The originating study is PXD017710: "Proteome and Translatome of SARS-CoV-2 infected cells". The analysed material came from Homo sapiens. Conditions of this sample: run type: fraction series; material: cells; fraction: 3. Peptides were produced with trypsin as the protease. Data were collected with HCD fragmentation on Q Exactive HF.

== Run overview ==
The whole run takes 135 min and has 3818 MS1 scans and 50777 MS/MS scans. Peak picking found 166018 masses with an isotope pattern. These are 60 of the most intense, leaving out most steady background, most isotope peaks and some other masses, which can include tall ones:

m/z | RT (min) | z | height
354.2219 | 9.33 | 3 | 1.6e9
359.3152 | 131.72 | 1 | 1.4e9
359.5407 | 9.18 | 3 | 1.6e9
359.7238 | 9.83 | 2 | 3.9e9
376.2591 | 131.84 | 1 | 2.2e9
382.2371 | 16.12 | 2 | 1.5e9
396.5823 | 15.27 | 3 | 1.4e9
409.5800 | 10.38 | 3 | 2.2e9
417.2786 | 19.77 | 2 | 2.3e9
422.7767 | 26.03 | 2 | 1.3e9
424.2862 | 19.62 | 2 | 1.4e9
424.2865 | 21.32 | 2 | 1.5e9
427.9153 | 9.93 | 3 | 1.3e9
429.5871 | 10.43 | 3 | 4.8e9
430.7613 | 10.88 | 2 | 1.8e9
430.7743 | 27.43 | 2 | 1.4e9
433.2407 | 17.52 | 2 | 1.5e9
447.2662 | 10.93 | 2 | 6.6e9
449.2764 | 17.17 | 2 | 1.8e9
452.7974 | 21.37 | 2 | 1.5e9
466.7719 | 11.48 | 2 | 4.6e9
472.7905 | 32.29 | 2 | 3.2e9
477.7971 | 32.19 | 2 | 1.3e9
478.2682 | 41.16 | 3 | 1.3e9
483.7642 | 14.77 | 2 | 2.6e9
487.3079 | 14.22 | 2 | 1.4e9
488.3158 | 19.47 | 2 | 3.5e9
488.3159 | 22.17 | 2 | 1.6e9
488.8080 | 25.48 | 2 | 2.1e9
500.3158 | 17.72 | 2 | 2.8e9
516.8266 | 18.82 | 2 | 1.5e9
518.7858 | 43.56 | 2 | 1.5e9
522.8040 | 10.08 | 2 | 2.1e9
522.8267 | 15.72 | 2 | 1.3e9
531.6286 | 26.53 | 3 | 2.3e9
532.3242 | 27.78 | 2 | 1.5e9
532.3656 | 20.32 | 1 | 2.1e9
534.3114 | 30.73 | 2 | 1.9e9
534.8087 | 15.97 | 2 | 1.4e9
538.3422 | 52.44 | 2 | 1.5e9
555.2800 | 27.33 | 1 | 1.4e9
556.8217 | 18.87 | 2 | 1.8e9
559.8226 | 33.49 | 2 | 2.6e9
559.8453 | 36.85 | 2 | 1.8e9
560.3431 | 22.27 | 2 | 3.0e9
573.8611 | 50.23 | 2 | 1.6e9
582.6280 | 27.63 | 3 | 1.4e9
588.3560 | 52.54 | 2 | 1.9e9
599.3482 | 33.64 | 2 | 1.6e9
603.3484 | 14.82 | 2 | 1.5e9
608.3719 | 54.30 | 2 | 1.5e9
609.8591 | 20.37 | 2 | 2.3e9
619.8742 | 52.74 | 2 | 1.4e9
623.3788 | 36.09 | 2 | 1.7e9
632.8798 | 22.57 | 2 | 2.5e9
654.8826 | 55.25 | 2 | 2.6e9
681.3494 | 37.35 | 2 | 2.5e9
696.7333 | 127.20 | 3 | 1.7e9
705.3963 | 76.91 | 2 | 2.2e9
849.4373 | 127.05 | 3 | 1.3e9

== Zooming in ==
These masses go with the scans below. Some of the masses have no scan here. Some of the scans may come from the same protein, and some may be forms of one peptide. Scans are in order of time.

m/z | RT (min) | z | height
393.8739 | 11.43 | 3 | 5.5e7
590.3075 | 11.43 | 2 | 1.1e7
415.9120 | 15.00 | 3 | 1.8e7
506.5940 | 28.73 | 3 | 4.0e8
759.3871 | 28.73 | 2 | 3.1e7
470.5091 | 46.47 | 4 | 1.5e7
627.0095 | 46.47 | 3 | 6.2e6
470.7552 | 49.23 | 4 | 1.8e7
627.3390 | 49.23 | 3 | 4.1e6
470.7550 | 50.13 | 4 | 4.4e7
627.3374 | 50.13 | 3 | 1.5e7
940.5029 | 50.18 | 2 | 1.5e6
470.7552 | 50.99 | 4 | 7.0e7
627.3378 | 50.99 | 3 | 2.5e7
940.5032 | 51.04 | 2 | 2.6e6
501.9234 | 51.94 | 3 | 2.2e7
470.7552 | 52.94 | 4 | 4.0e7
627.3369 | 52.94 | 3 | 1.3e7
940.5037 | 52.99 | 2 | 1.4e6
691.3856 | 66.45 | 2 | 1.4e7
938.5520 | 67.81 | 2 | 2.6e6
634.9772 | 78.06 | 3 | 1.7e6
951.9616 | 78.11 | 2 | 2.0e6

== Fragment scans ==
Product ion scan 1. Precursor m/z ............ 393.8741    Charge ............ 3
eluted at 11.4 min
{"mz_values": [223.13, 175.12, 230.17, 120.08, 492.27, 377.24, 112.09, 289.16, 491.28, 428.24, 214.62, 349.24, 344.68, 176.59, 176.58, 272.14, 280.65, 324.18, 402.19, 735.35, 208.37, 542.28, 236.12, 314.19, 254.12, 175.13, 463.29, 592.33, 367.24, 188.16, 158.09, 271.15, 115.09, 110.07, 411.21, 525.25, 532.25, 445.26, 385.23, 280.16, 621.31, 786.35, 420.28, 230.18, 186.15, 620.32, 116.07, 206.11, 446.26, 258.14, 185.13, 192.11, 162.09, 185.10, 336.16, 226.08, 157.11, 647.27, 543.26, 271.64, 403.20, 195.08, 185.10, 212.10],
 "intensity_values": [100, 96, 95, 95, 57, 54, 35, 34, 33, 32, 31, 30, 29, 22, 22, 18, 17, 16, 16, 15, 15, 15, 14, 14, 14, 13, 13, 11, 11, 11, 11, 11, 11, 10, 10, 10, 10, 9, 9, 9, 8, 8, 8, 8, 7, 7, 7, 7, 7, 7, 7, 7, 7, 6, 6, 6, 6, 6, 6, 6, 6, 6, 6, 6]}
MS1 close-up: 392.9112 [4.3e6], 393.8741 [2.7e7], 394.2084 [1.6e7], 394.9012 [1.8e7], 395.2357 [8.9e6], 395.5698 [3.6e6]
Interpreted peaks:
| m/z | ion |
|---|---|
| 175.12 | y1 |
| 445.26 | y3 |
| 223.13 | y3^2 |
| 280.65 | y4^2 |
| 402.19 | y6^2 |
| 377.24 | b1 |
| 491.28 | b2 |
| 620.32 | b3 |
| 735.35 | b4 |
| 157.11 | y1-18 |
| 158.09 | y1-17 |
| 314.19 | y2-17 |
| 428.24 | y3-17 |
| 214.62 | y3-17^2 |
| 542.28 | y4-18 |
| 543.26 | y4-17 |
| 272.14 | y4-17^2 |
| 336.16 | y5-18^2 |
| 786.35 | y6-17 |
| 349.24 | a1 |
| 463.29 | a2 |
| 592.33 | a3 |
| 271.15 | int. NR |
| 112.09 | R-17 immonium |
| 120.08 | F immonium |
| 230.17 | intact tag |
Suggested sequence: (+229.16)-FNEN(+0.98)NRR
ID confidence: 0.90
Next best: (+229.16)-FN(+0.98)ENNRR (0.05)
The peaks do not settle the modification site.

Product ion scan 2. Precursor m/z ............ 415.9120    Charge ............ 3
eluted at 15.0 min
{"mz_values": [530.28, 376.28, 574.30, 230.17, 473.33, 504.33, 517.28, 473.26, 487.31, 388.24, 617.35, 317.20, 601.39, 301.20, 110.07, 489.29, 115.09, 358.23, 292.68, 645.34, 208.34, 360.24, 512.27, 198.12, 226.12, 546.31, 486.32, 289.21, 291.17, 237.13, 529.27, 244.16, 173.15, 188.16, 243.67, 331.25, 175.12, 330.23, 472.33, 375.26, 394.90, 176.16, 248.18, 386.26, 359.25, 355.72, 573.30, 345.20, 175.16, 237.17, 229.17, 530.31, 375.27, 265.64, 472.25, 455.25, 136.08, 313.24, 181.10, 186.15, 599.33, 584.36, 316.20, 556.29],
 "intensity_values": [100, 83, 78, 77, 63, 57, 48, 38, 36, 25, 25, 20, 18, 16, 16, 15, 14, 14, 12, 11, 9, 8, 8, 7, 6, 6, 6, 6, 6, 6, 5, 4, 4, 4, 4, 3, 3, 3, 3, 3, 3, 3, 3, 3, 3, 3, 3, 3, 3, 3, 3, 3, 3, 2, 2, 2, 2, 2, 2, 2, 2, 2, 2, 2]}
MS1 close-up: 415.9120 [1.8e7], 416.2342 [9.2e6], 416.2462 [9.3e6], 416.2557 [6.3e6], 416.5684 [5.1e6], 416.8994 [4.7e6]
Interpreted peaks:
| m/z | ion |
|---|---|
| 376.28 | y1 |
| 504.33 | y2 |
| 601.39 | y3 |
| 301.20 | y3^2 |
| 317.20 | b1 |
| 388.24 | b2 |
| 517.28 | b3 |
| 574.30 | b4 |
| 645.34 | b5 |
| 359.25 | y1-17 |
| 486.32 | y2-18 |
| 487.31 | y2-17 |
| 244.16 | y2-17^2 |
| 584.36 | y3-17 |
| 292.68 | y3-17^2 |
| 556.29 | b4-18 |
| 289.21 | a1 |
| 360.24 | a2 |
| 489.29 | a3 |
| 546.31 | a4 |
| 617.35 | a5 |
| 198.12 | int. PQ-28 |
| 226.12 | int. PQ |
| 230.17 | intact tag |
Suggested sequence: (+229.16)-SAEGAPQK(+229.16)
ID confidence: 0.99

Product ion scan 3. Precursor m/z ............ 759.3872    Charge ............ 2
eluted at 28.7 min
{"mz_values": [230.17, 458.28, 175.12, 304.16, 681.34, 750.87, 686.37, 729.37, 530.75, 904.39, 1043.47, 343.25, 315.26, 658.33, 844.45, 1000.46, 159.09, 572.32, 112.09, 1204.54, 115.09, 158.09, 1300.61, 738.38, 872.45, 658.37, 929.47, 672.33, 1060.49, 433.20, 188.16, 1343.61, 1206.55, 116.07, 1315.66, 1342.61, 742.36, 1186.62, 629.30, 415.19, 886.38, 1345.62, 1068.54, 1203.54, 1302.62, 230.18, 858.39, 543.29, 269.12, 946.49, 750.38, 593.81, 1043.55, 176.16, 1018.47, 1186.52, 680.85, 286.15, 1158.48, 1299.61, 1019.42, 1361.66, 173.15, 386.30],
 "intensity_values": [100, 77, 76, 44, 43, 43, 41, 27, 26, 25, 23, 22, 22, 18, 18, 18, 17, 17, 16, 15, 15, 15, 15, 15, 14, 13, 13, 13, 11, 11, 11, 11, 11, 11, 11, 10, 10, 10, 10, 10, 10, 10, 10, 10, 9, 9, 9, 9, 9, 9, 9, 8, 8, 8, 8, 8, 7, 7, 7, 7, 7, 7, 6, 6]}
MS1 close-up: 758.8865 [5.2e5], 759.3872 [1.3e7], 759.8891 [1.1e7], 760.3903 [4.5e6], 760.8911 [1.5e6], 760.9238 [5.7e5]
Interpreted peaks:
| m/z | ion |
|---|---|
| 175.12 | y1 |
| 304.16 | y2 |
| 433.20 | y3 |
| 1060.49 | y8 |
| 530.75 | y8^2 |
| 343.25 | b1 |
| 458.28 | b2 |
| 572.32 | b3 |
| 686.37 | b4 |
| 872.45 | b5 |
| 929.47 | b6 |
| 543.29 | b7^2 |
| 672.33 | b9^2 |
| 158.09 | y1-17 |
| 286.15 | y2-18 |
| 415.19 | y3-18 |
| 629.30 | y5-17 |
| 1043.47 | y8-17 |
| 1158.48 | y9-17 |
| 1068.54 | b7-17 |
| 315.26 | a1 |
| 658.37 | a4 |
| 844.45 | a5 |
| 750.38 | prec-18^2 |
| 750.87 | prec-17^2 |
| 112.09 | R-17 immonium |
| 159.09 | W immonium |
| 230.17 | intact tag |
Suggested sequence: (+229.16)-LDNNWGREER
ID confidence: 0.99

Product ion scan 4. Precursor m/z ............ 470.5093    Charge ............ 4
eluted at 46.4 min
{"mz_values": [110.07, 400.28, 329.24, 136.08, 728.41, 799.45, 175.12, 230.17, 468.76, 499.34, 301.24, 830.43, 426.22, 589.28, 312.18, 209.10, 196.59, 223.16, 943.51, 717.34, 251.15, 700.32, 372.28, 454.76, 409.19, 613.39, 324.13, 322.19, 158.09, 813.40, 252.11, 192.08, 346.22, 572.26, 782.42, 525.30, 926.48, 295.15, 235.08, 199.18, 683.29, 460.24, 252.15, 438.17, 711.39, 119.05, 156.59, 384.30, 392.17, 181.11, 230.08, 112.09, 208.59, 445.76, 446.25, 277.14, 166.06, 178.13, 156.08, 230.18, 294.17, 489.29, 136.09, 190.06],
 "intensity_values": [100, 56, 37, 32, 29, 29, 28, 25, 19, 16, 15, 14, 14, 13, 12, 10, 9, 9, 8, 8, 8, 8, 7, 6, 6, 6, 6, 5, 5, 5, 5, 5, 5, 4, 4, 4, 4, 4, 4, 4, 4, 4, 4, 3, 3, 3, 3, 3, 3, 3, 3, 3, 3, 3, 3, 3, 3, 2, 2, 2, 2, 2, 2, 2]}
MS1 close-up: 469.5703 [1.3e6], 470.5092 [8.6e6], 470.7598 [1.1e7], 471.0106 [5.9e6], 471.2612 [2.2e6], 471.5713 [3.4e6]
Interpreted peaks:
| m/z | ion |
|---|---|
| 175.12 | y1 |
| 312.18 | y2 |
| 156.59 | y2^2 |
| 426.22 | y3 |
| 589.28 | y4 |
| 717.34 | y5 |
| 830.43 | y6 |
| 943.51 | y7 |
| 329.24 | b1 |
| 400.28 | b2 |
| 499.34 | b3 |
| 613.39 | b4 |
| 728.41 | b5 |
| 799.45 | b6 |
| 468.76 | b7^2 |
| 525.30 | b8^2 |
| 158.09 | y1-17 |
| 294.17 | y2-18 |
| 409.19 | y3-17 |
| 572.26 | y4-17 |
| 700.32 | y5-17 |
| 813.40 | y6-17 |
| 926.48 | y7-17 |
| 711.39 | b5-17 |
| 782.42 | b6-17 |
| 460.24 | b7-17^2 |
| 301.24 | a1 |
| 372.28 | a2 |
| 181.11 | int. AH-28 |
| 209.10 | int. AH |
| 223.16 | int. HL-28 |
| 230.08 | int. ND |
| 251.15 | int. HL |
| 252.11 | int. NH |
| 322.19 | int. AHL |
| 324.13 | int. DAH |
| 438.17 | int. NDAH |
| 110.07 | H immonium |
| 112.09 | R-17 immonium |
| 136.08 | Y immonium |
| 230.17 | intact tag |
Suggested sequence: (+229.16)-VAVNDAHLLQYNHR
ID confidence: 0.99

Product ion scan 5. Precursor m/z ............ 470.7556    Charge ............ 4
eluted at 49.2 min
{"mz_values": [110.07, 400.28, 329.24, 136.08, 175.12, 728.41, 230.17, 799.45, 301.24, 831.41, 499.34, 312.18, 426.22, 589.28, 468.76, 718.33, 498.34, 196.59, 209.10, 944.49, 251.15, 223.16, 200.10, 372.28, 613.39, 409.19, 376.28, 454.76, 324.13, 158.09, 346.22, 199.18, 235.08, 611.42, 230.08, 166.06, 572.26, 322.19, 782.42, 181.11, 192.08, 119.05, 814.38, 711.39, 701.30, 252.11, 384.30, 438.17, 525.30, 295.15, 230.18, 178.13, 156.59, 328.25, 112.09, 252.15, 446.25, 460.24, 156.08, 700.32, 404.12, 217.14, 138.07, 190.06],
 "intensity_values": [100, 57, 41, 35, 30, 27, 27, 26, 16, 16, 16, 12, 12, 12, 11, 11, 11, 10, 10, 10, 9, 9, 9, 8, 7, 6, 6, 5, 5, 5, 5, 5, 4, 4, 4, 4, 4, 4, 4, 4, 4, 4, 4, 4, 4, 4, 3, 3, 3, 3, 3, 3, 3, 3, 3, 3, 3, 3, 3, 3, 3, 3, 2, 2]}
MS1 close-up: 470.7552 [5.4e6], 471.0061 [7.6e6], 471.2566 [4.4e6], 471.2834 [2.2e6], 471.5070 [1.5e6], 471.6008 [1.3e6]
Compared with scan 4, this peptide measures about 0.99 Da heavier. The peaks in common include scan 4's b6, b7^2, b8^2, y1, y2, y2^2, y3 and y4. Shifted by that mass: scan 4's y5 to 718.33, y6 to 831.41, y7 to 944.49.
Interpreted peaks:
| m/z | ion |
|---|---|
| 175.12 | y1 |
| 312.18 | y2 |
| 156.59 | y2^2 |
| 426.22 | y3 |
| 589.28 | y4 |
| 718.33 | y5 |
| 831.41 | y6 |
| 944.49 | y7 |
| 329.24 | b1 |
| 400.28 | b2 |
| 499.34 | b3 |
| 613.39 | b4 |
| 728.41 | b5 |
| 799.45 | b6 |
| 468.76 | b7^2 |
| 525.30 | b8^2 |
| 158.09 | y1-17 |
| 295.15 | y2-17 |
| 409.19 | y3-17 |
| 572.26 | y4-17 |
| 701.30 | y5-17 |
| 814.38 | y6-17 |
| 711.39 | b5-17 |
| 782.42 | b6-17 |
| 460.24 | b7-17^2 |
| 301.24 | a1 |
| 372.28 | a2 |
| 181.11 | int. AH-28 |
| 209.10 | int. AH |
| 223.16 | int. HL-28 |
| 230.08 | int. ND |
| 251.15 | int. HL |
| 252.11 | int. NH |
| 322.19 | int. AHL |
| 324.13 | int. DAH |
| 438.17 | int. NDAH |
| 110.07 | H immonium |
| 112.09 | R-17 immonium |
| 136.08 | Y immonium |
| 230.17 | intact tag |
Suggested sequence: (+229.16)-VAVNDAHLLQ(+0.98)YNHR
ID confidence: 0.98

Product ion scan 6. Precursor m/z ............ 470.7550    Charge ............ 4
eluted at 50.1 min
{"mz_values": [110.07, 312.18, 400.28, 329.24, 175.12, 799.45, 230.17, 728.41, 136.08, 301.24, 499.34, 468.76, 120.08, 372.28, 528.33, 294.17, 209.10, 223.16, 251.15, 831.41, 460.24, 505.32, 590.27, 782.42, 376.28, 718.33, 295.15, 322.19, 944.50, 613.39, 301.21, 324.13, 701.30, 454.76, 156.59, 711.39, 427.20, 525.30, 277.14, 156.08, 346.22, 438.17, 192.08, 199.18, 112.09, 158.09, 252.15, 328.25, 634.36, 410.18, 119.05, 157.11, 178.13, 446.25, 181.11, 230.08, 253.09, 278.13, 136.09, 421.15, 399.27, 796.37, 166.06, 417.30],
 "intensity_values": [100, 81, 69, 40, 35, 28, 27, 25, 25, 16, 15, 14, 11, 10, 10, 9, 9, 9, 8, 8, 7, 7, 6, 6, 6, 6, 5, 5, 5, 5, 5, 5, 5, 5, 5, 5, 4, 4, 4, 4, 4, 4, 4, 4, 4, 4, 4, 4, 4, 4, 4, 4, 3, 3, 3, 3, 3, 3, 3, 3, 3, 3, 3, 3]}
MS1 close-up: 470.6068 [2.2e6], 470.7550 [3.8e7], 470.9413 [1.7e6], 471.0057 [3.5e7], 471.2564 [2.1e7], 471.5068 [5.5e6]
Same precursor as scan 5. A modification may sit on another residue here, which would move the fragments between the two sites. The peaks in common include that scan's b7^2, b8^2, y1, y2, y2^2, y5, y6 and y7.
Interpreted peaks:
| m/z | ion |
|---|---|
| 175.12 | y1 |
| 312.18 | y2 |
| 156.59 | y2^2 |
| 427.20 | y3 |
| 590.27 | y4 |
| 718.33 | y5 |
| 831.41 | y6 |
| 944.50 | y7 |
| 329.24 | b1 |
| 400.28 | b2 |
| 499.34 | b3 |
| 613.39 | b4 |
| 728.41 | b5 |
| 799.45 | b6 |
| 468.76 | b7^2 |
| 525.30 | b8^2 |
| 157.11 | y1-18 |
| 158.09 | y1-17 |
| 294.17 | y2-18 |
| 295.15 | y2-17 |
| 410.18 | y3-17 |
| 701.30 | y5-17 |
| 711.39 | b5-17 |
| 782.42 | b6-17 |
| 460.24 | b7-17^2 |
| 301.24 | a1 |
| 372.28 | a2 |
| 181.11 | int. AH-28 |
| 209.10 | int. AH |
| 223.16 | int. HL-28 |
| 230.08 | int. ND |
| 251.15 | int. HL |
| 253.09 | int. N(+0.98)H |
| 322.19 | int. AHL |
| 324.13 | int. DAH |
| 438.17 | int. NDAH |
| 110.07 | H immonium |
| 112.09 | R-17 immonium |
| 136.08 | Y immonium |
| 230.17 | intact tag |
Suggested sequence: (+229.16)-VAVNDAHLLQYN(+0.98)HR
ID confidence: 0.99

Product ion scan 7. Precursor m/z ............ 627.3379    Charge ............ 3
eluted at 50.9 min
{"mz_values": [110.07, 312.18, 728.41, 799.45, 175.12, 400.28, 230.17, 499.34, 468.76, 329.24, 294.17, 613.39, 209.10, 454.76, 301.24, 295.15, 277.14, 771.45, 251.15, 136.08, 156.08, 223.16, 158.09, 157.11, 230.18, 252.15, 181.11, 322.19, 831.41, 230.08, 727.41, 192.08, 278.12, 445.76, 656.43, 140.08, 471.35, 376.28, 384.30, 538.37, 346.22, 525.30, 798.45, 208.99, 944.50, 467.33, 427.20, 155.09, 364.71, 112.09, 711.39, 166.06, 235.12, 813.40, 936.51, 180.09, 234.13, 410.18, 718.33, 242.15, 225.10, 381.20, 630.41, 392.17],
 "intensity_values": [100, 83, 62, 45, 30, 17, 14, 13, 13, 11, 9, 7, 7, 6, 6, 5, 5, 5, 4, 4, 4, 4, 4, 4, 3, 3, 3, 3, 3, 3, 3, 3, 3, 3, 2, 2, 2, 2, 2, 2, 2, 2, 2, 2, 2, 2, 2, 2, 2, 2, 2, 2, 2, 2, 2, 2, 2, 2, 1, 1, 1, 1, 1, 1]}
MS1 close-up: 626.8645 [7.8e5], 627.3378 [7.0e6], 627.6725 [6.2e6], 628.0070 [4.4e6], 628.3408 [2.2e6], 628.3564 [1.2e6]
The same neutral mass as scan 6, in a different charge state. Shared peaks include scan 6's b7^2, b8^2, y1, y2, y3, y5, y6 and y7.
Interpreted peaks:
| m/z | ion |
|---|---|
| 175.12 | y1 |
| 312.18 | y2 |
| 427.20 | y3 |
| 718.33 | y5 |
| 831.41 | y6 |
| 944.50 | y7 |
| 329.24 | b1 |
| 400.28 | b2 |
| 499.34 | b3 |
| 613.39 | b4 |
| 728.41 | b5 |
| 799.45 | b6 |
| 936.51 | b7 |
| 468.76 | b7^2 |
| 525.30 | b8^2 |
| 727.41 | b11^2 |
| 157.11 | y1-18 |
| 158.09 | y1-17 |
| 294.17 | y2-18 |
| 295.15 | y2-17 |
| 410.18 | y3-17 |
| 711.39 | b5-17 |
| 301.24 | a1 |
| 471.35 | a3 |
| 771.45 | a6 |
| 181.11 | int. AH-28 |
| 209.10 | int. AH |
| 223.16 | int. HL-28 |
| 230.08 | int. ND |
| 242.15 | int. LQ |
| 251.15 | int. HL |
| 322.19 | int. AHL |
| 110.07 | H immonium |
| 112.09 | R-17 immonium |
| 136.08 | Y immonium |
| 230.17 | intact tag |
Suggested sequence: (+229.16)-VAVNDAHLLQYN(+0.98)HR
ID confidence: 0.99

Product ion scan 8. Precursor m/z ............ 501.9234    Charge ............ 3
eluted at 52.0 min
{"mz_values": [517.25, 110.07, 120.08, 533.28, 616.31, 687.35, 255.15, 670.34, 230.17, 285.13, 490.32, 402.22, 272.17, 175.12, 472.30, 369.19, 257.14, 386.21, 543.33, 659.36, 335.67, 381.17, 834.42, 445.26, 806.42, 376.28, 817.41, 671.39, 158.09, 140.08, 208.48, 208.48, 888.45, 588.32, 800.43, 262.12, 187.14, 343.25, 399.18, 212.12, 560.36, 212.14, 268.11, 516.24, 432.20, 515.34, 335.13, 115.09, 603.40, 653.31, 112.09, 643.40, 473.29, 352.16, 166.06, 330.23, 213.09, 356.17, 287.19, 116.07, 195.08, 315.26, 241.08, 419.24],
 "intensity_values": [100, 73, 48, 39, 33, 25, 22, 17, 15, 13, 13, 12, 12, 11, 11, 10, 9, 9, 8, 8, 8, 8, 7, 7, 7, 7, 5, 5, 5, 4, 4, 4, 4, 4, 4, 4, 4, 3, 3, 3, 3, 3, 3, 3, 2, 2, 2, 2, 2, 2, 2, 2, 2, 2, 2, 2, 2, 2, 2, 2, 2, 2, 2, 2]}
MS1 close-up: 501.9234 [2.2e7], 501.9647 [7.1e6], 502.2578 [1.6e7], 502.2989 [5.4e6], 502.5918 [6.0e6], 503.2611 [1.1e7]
Interpreted peaks:
| m/z | ion |
|---|---|
| 175.12 | y1 |
| 272.17 | y2 |
| 386.21 | y3 |
| 533.28 | y4 |
| 670.34 | y5 |
| 335.67 | y5^2 |
| 817.41 | y6 |
| 888.45 | y7 |
| 287.19 | b1 |
| 402.22 | b2 |
| 517.25 | b3 |
| 616.31 | b4 |
| 687.35 | b5 |
| 834.42 | b6 |
| 158.09 | y1-17 |
| 255.15 | y2-17 |
| 369.19 | y3-17 |
| 653.31 | y5-17 |
| 588.32 | a4 |
| 659.36 | a5 |
| 806.42 | a6 |
| 257.14 | int. FH-28 |
| 262.12 | int. FN |
| 285.13 | int. FH |
| 356.17 | int. AFH |
| 399.18 | int. HFN |
| 432.20 | int. FHF |
| 110.07 | H immonium |
| 112.09 | R-17 immonium |
| 120.08 | F immonium |
| 230.17 | intact tag |
Suggested sequence: (+229.16)-GN(+0.98)DVAFHFNPR
ID confidence: 0.99

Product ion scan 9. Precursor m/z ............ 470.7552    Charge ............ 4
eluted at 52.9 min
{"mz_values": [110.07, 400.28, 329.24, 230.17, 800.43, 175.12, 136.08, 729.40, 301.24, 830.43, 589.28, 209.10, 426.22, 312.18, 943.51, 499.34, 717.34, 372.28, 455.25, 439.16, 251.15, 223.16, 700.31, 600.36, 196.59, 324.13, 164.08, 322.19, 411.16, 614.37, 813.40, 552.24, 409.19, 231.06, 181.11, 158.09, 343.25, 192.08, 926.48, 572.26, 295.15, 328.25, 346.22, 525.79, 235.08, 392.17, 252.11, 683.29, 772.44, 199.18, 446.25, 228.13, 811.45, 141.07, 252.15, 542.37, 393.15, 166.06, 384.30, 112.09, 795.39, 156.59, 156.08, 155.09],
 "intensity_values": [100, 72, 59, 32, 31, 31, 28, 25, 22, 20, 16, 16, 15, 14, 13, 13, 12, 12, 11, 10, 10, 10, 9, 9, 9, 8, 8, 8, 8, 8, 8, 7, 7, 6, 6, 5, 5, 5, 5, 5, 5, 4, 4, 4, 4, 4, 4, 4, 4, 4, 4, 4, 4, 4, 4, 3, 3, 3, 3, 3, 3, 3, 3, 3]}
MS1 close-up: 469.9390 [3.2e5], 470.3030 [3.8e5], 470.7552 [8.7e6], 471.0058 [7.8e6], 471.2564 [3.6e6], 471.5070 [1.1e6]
Same neutral mass as scan 7, at another charge, but 2 min later. A modification may sit on another residue here, which would move the fragments between the two sites. Recurring here: that scan's b1, b2, b3, y1 and y2.
Interpreted peaks:
| m/z | ion |
|---|---|
| 175.12 | y1 |
| 312.18 | y2 |
| 156.59 | y2^2 |
| 426.22 | y3 |
| 589.28 | y4 |
| 717.34 | y5 |
| 830.43 | y6 |
| 943.51 | y7 |
| 329.24 | b1 |
| 400.28 | b2 |
| 499.34 | b3 |
| 614.37 | b4 |
| 729.40 | b5 |
| 800.43 | b6 |
| 525.79 | b8^2 |
| 158.09 | y1-17 |
| 409.19 | y3-17 |
| 572.26 | y4-17 |
| 700.31 | y5-17 |
| 813.40 | y6-17 |
| 926.48 | y7-17 |
| 301.24 | a1 |
| 372.28 | a2 |
| 772.44 | a6 |
| 181.11 | int. AH-28 |
| 209.10 | int. AH |
| 223.16 | int. HL-28 |
| 231.06 | int. N(+0.98)D |
| 251.15 | int. HL |
| 252.11 | int. NH |
| 322.19 | int. AHL |
| 324.13 | int. DAH |
| 439.16 | int. N(+0.98)DAH |
| 110.07 | H immonium |
| 112.09 | R-17 immonium |
| 136.08 | Y immonium |
| 230.17 | intact tag |
Suggested sequence: (+229.16)-VAVN(+0.98)DAHLLQYNHR
ID confidence: 0.99

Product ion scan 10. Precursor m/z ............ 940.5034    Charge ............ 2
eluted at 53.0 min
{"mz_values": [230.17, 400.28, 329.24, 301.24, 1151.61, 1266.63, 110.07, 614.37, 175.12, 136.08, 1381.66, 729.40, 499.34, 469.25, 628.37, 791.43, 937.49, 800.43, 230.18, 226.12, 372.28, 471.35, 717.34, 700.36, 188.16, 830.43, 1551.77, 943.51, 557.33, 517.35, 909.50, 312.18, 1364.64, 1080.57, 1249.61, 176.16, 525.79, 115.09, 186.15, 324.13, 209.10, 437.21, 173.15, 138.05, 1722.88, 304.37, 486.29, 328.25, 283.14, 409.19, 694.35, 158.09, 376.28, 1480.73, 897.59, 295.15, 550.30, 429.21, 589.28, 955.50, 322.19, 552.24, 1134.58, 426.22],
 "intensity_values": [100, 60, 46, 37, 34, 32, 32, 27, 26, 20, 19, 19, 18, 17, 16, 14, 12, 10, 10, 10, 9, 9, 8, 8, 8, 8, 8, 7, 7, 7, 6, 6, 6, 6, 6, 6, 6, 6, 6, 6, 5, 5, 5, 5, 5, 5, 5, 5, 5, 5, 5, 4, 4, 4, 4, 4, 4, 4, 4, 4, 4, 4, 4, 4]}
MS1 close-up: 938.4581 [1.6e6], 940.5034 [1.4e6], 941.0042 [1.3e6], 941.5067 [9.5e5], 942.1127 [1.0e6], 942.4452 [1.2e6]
The same neutral mass as scan 7, in a different charge state, but 2 min later. A modification may sit on another residue here, which would move the fragments between the two sites. The peaks in common include scan 7's b1, b2, b3, y1 and y2.
Interpreted peaks:
| m/z | ion |
|---|---|
| 175.12 | y1 |
| 312.18 | y2 |
| 426.22 | y3 |
| 589.28 | y4 |
| 717.34 | y5 |
| 830.43 | y6 |
| 943.51 | y7 |
| 1080.57 | y8 |
| 1151.61 | y9 |
| 1266.63 | y10 |
| 1381.66 | y11 |
| 1480.73 | y12 |
| 1551.77 | y13 |
| 329.24 | b1 |
| 400.28 | b2 |
| 499.34 | b3 |
| 614.37 | b4 |
| 729.40 | b5 |
| 800.43 | b6 |
| 937.49 | b7 |
| 469.25 | b7^2 |
| 525.79 | b8^2 |
| 158.09 | y1-17 |
| 295.15 | y2-17 |
| 409.19 | y3-17 |
| 1134.58 | y9-17 |
| 1249.61 | y10-17 |
| 1364.64 | y11-17 |
| 301.24 | a1 |
| 372.28 | a2 |
| 471.35 | a3 |
| 909.50 | a7 |
| 209.10 | int. AH |
| 322.19 | int. AHL |
| 324.13 | int. DAH |
| 437.21 | int. DAHL |
| 110.07 | H immonium |
| 136.08 | Y immonium |
| 230.17 | intact tag |
Suggested sequence: (+229.16)-VAVN(+0.98)DAHLLQYNHR
ID confidence: 0.99

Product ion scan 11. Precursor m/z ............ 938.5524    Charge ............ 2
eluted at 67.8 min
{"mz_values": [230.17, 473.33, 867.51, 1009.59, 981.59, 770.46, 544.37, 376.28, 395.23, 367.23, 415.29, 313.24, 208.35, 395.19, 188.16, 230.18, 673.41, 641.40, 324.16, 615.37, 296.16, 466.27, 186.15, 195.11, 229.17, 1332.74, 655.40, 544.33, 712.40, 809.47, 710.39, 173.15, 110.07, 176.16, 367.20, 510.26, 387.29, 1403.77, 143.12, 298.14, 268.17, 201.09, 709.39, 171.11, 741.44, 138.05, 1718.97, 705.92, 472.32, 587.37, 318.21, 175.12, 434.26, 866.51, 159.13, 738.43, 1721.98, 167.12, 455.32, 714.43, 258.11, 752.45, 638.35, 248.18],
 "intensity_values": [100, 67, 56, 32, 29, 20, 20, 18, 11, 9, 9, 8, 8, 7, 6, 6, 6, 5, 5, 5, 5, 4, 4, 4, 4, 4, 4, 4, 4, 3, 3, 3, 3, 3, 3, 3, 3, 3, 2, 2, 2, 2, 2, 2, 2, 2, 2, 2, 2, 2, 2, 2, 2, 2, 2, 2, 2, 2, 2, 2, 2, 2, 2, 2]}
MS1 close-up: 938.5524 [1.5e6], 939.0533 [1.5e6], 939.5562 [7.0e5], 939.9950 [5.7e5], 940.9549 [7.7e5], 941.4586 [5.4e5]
Interpreted peaks: no ion series assigned
Suggested sequence: no reliable match

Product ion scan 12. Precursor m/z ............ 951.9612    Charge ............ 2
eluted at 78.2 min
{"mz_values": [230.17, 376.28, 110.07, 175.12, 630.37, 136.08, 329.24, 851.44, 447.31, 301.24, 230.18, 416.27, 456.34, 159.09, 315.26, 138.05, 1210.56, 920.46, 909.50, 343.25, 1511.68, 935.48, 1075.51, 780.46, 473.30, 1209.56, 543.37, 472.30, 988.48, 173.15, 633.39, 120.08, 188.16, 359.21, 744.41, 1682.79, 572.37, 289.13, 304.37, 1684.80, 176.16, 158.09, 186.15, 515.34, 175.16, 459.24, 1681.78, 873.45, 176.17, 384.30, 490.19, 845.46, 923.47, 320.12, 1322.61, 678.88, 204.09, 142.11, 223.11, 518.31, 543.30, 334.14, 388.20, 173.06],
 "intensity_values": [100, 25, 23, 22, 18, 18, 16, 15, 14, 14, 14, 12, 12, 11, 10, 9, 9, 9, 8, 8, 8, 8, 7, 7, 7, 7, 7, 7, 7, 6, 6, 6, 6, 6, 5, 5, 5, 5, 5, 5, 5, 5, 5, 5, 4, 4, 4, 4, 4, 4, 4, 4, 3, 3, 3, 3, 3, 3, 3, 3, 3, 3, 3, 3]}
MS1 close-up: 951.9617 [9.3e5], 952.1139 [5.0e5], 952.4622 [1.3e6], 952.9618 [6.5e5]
Interpreted peaks:
| m/z | ion |
|---|---|
| 175.12 | y1 |
| 518.31 | y4 |
| 329.24 | b1 |
| 416.27 | b2 |
| 515.34 | b3 |
| 630.37 | b4 |
| 744.41 | b5 |
| 873.45 | b6 |
| 988.48 | b7 |
| 1075.51 | b8 |
| 158.09 | y1-17 |
| 289.13 | y2-17 |
| 388.20 | y3-17 |
| 851.44 | y7-64 |
| 1209.56 | y10-64 |
| 301.24 | a1 |
| 845.46 | a6 |
| 136.08 | Y immonium |
| 230.17 | intact tag |
| 1210.56 | y10-64+i |
Suggested sequence: (+229.16)-VSVDNEDSYM(+15.99)LVMR
ID confidence: 0.99

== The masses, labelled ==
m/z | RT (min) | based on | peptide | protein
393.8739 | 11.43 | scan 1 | (+229.16)-FNEN(+0.98)NRR (site uncertain) | LGALS3
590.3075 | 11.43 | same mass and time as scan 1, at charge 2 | (+229.16)-FNEN(+0.98)NRR (site uncertain) | LGALS3
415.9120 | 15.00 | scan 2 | (+229.16)-SAEGAPQK(+229.16) | PIP4K2C
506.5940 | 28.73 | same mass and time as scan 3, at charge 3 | (+229.16)-LDNNWGREER | LGALS3
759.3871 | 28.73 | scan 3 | (+229.16)-LDNNWGREER | LGALS3
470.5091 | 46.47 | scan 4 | (+229.16)-VAVNDAHLLQYNHR | LGALS3
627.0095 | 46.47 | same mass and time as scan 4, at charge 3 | (+229.16)-VAVNDAHLLQYNHR | LGALS3
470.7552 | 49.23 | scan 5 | (+229.16)-VAVNDAHLLQ(+0.98)YNHR | LGALS3
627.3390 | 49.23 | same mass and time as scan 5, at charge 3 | (+229.16)-VAVNDAHLLQ(+0.98)YNHR | LGALS3
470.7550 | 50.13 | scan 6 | (+229.16)-VAVNDAHLLQYN(+0.98)HR | LGALS3
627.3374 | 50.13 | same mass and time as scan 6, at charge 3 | (+229.16)-VAVNDAHLLQYN(+0.98)HR | LGALS3
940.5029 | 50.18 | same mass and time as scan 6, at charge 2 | (+229.16)-VAVNDAHLLQYN(+0.98)HR | LGALS3
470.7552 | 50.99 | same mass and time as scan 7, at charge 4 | (+229.16)-VAVNDAHLLQYN(+0.98)HR | LGALS3
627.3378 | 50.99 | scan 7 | (+229.16)-VAVNDAHLLQYN(+0.98)HR | LGALS3
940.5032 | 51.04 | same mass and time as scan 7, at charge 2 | (+229.16)-VAVNDAHLLQYN(+0.98)HR | LGALS3
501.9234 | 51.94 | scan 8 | (+229.16)-GN(+0.98)DVAFHFNPR | LGALS3
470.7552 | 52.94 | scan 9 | (+229.16)-VAVN(+0.98)DAHLLQYNHR | LGALS3
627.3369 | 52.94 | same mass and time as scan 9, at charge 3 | (+229.16)-VAVN(+0.98)DAHLLQYNHR | LGALS3
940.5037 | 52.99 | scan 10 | (+229.16)-VAVN(+0.98)DAHLLQYNHR | LGALS3
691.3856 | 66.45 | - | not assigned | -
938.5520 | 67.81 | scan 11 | not assigned | -
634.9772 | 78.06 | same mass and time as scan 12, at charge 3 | (+229.16)-VSVDNEDSYM(+15.99)LVMR | PIP4K2C
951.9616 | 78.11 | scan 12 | (+229.16)-VSVDNEDSYM(+15.99)LVMR | PIP4K2C

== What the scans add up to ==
- Scans 1, 3, 4, 5, 6, 7, 8, 9 and 10: 4 peptides of Galectin-3 (LGALS3, P17931). These scans cover residues 152-169, 177-186 and 211-224 of its 250 residues.
- Scans 2 and 12: 2 peptides of Phosphatidylinositol 5-phosphate 4-kinase type-2 gamma (PIP4K2C, Q8TBX8). These scans cover residues 191-204 and 358-365 of its 421 residues.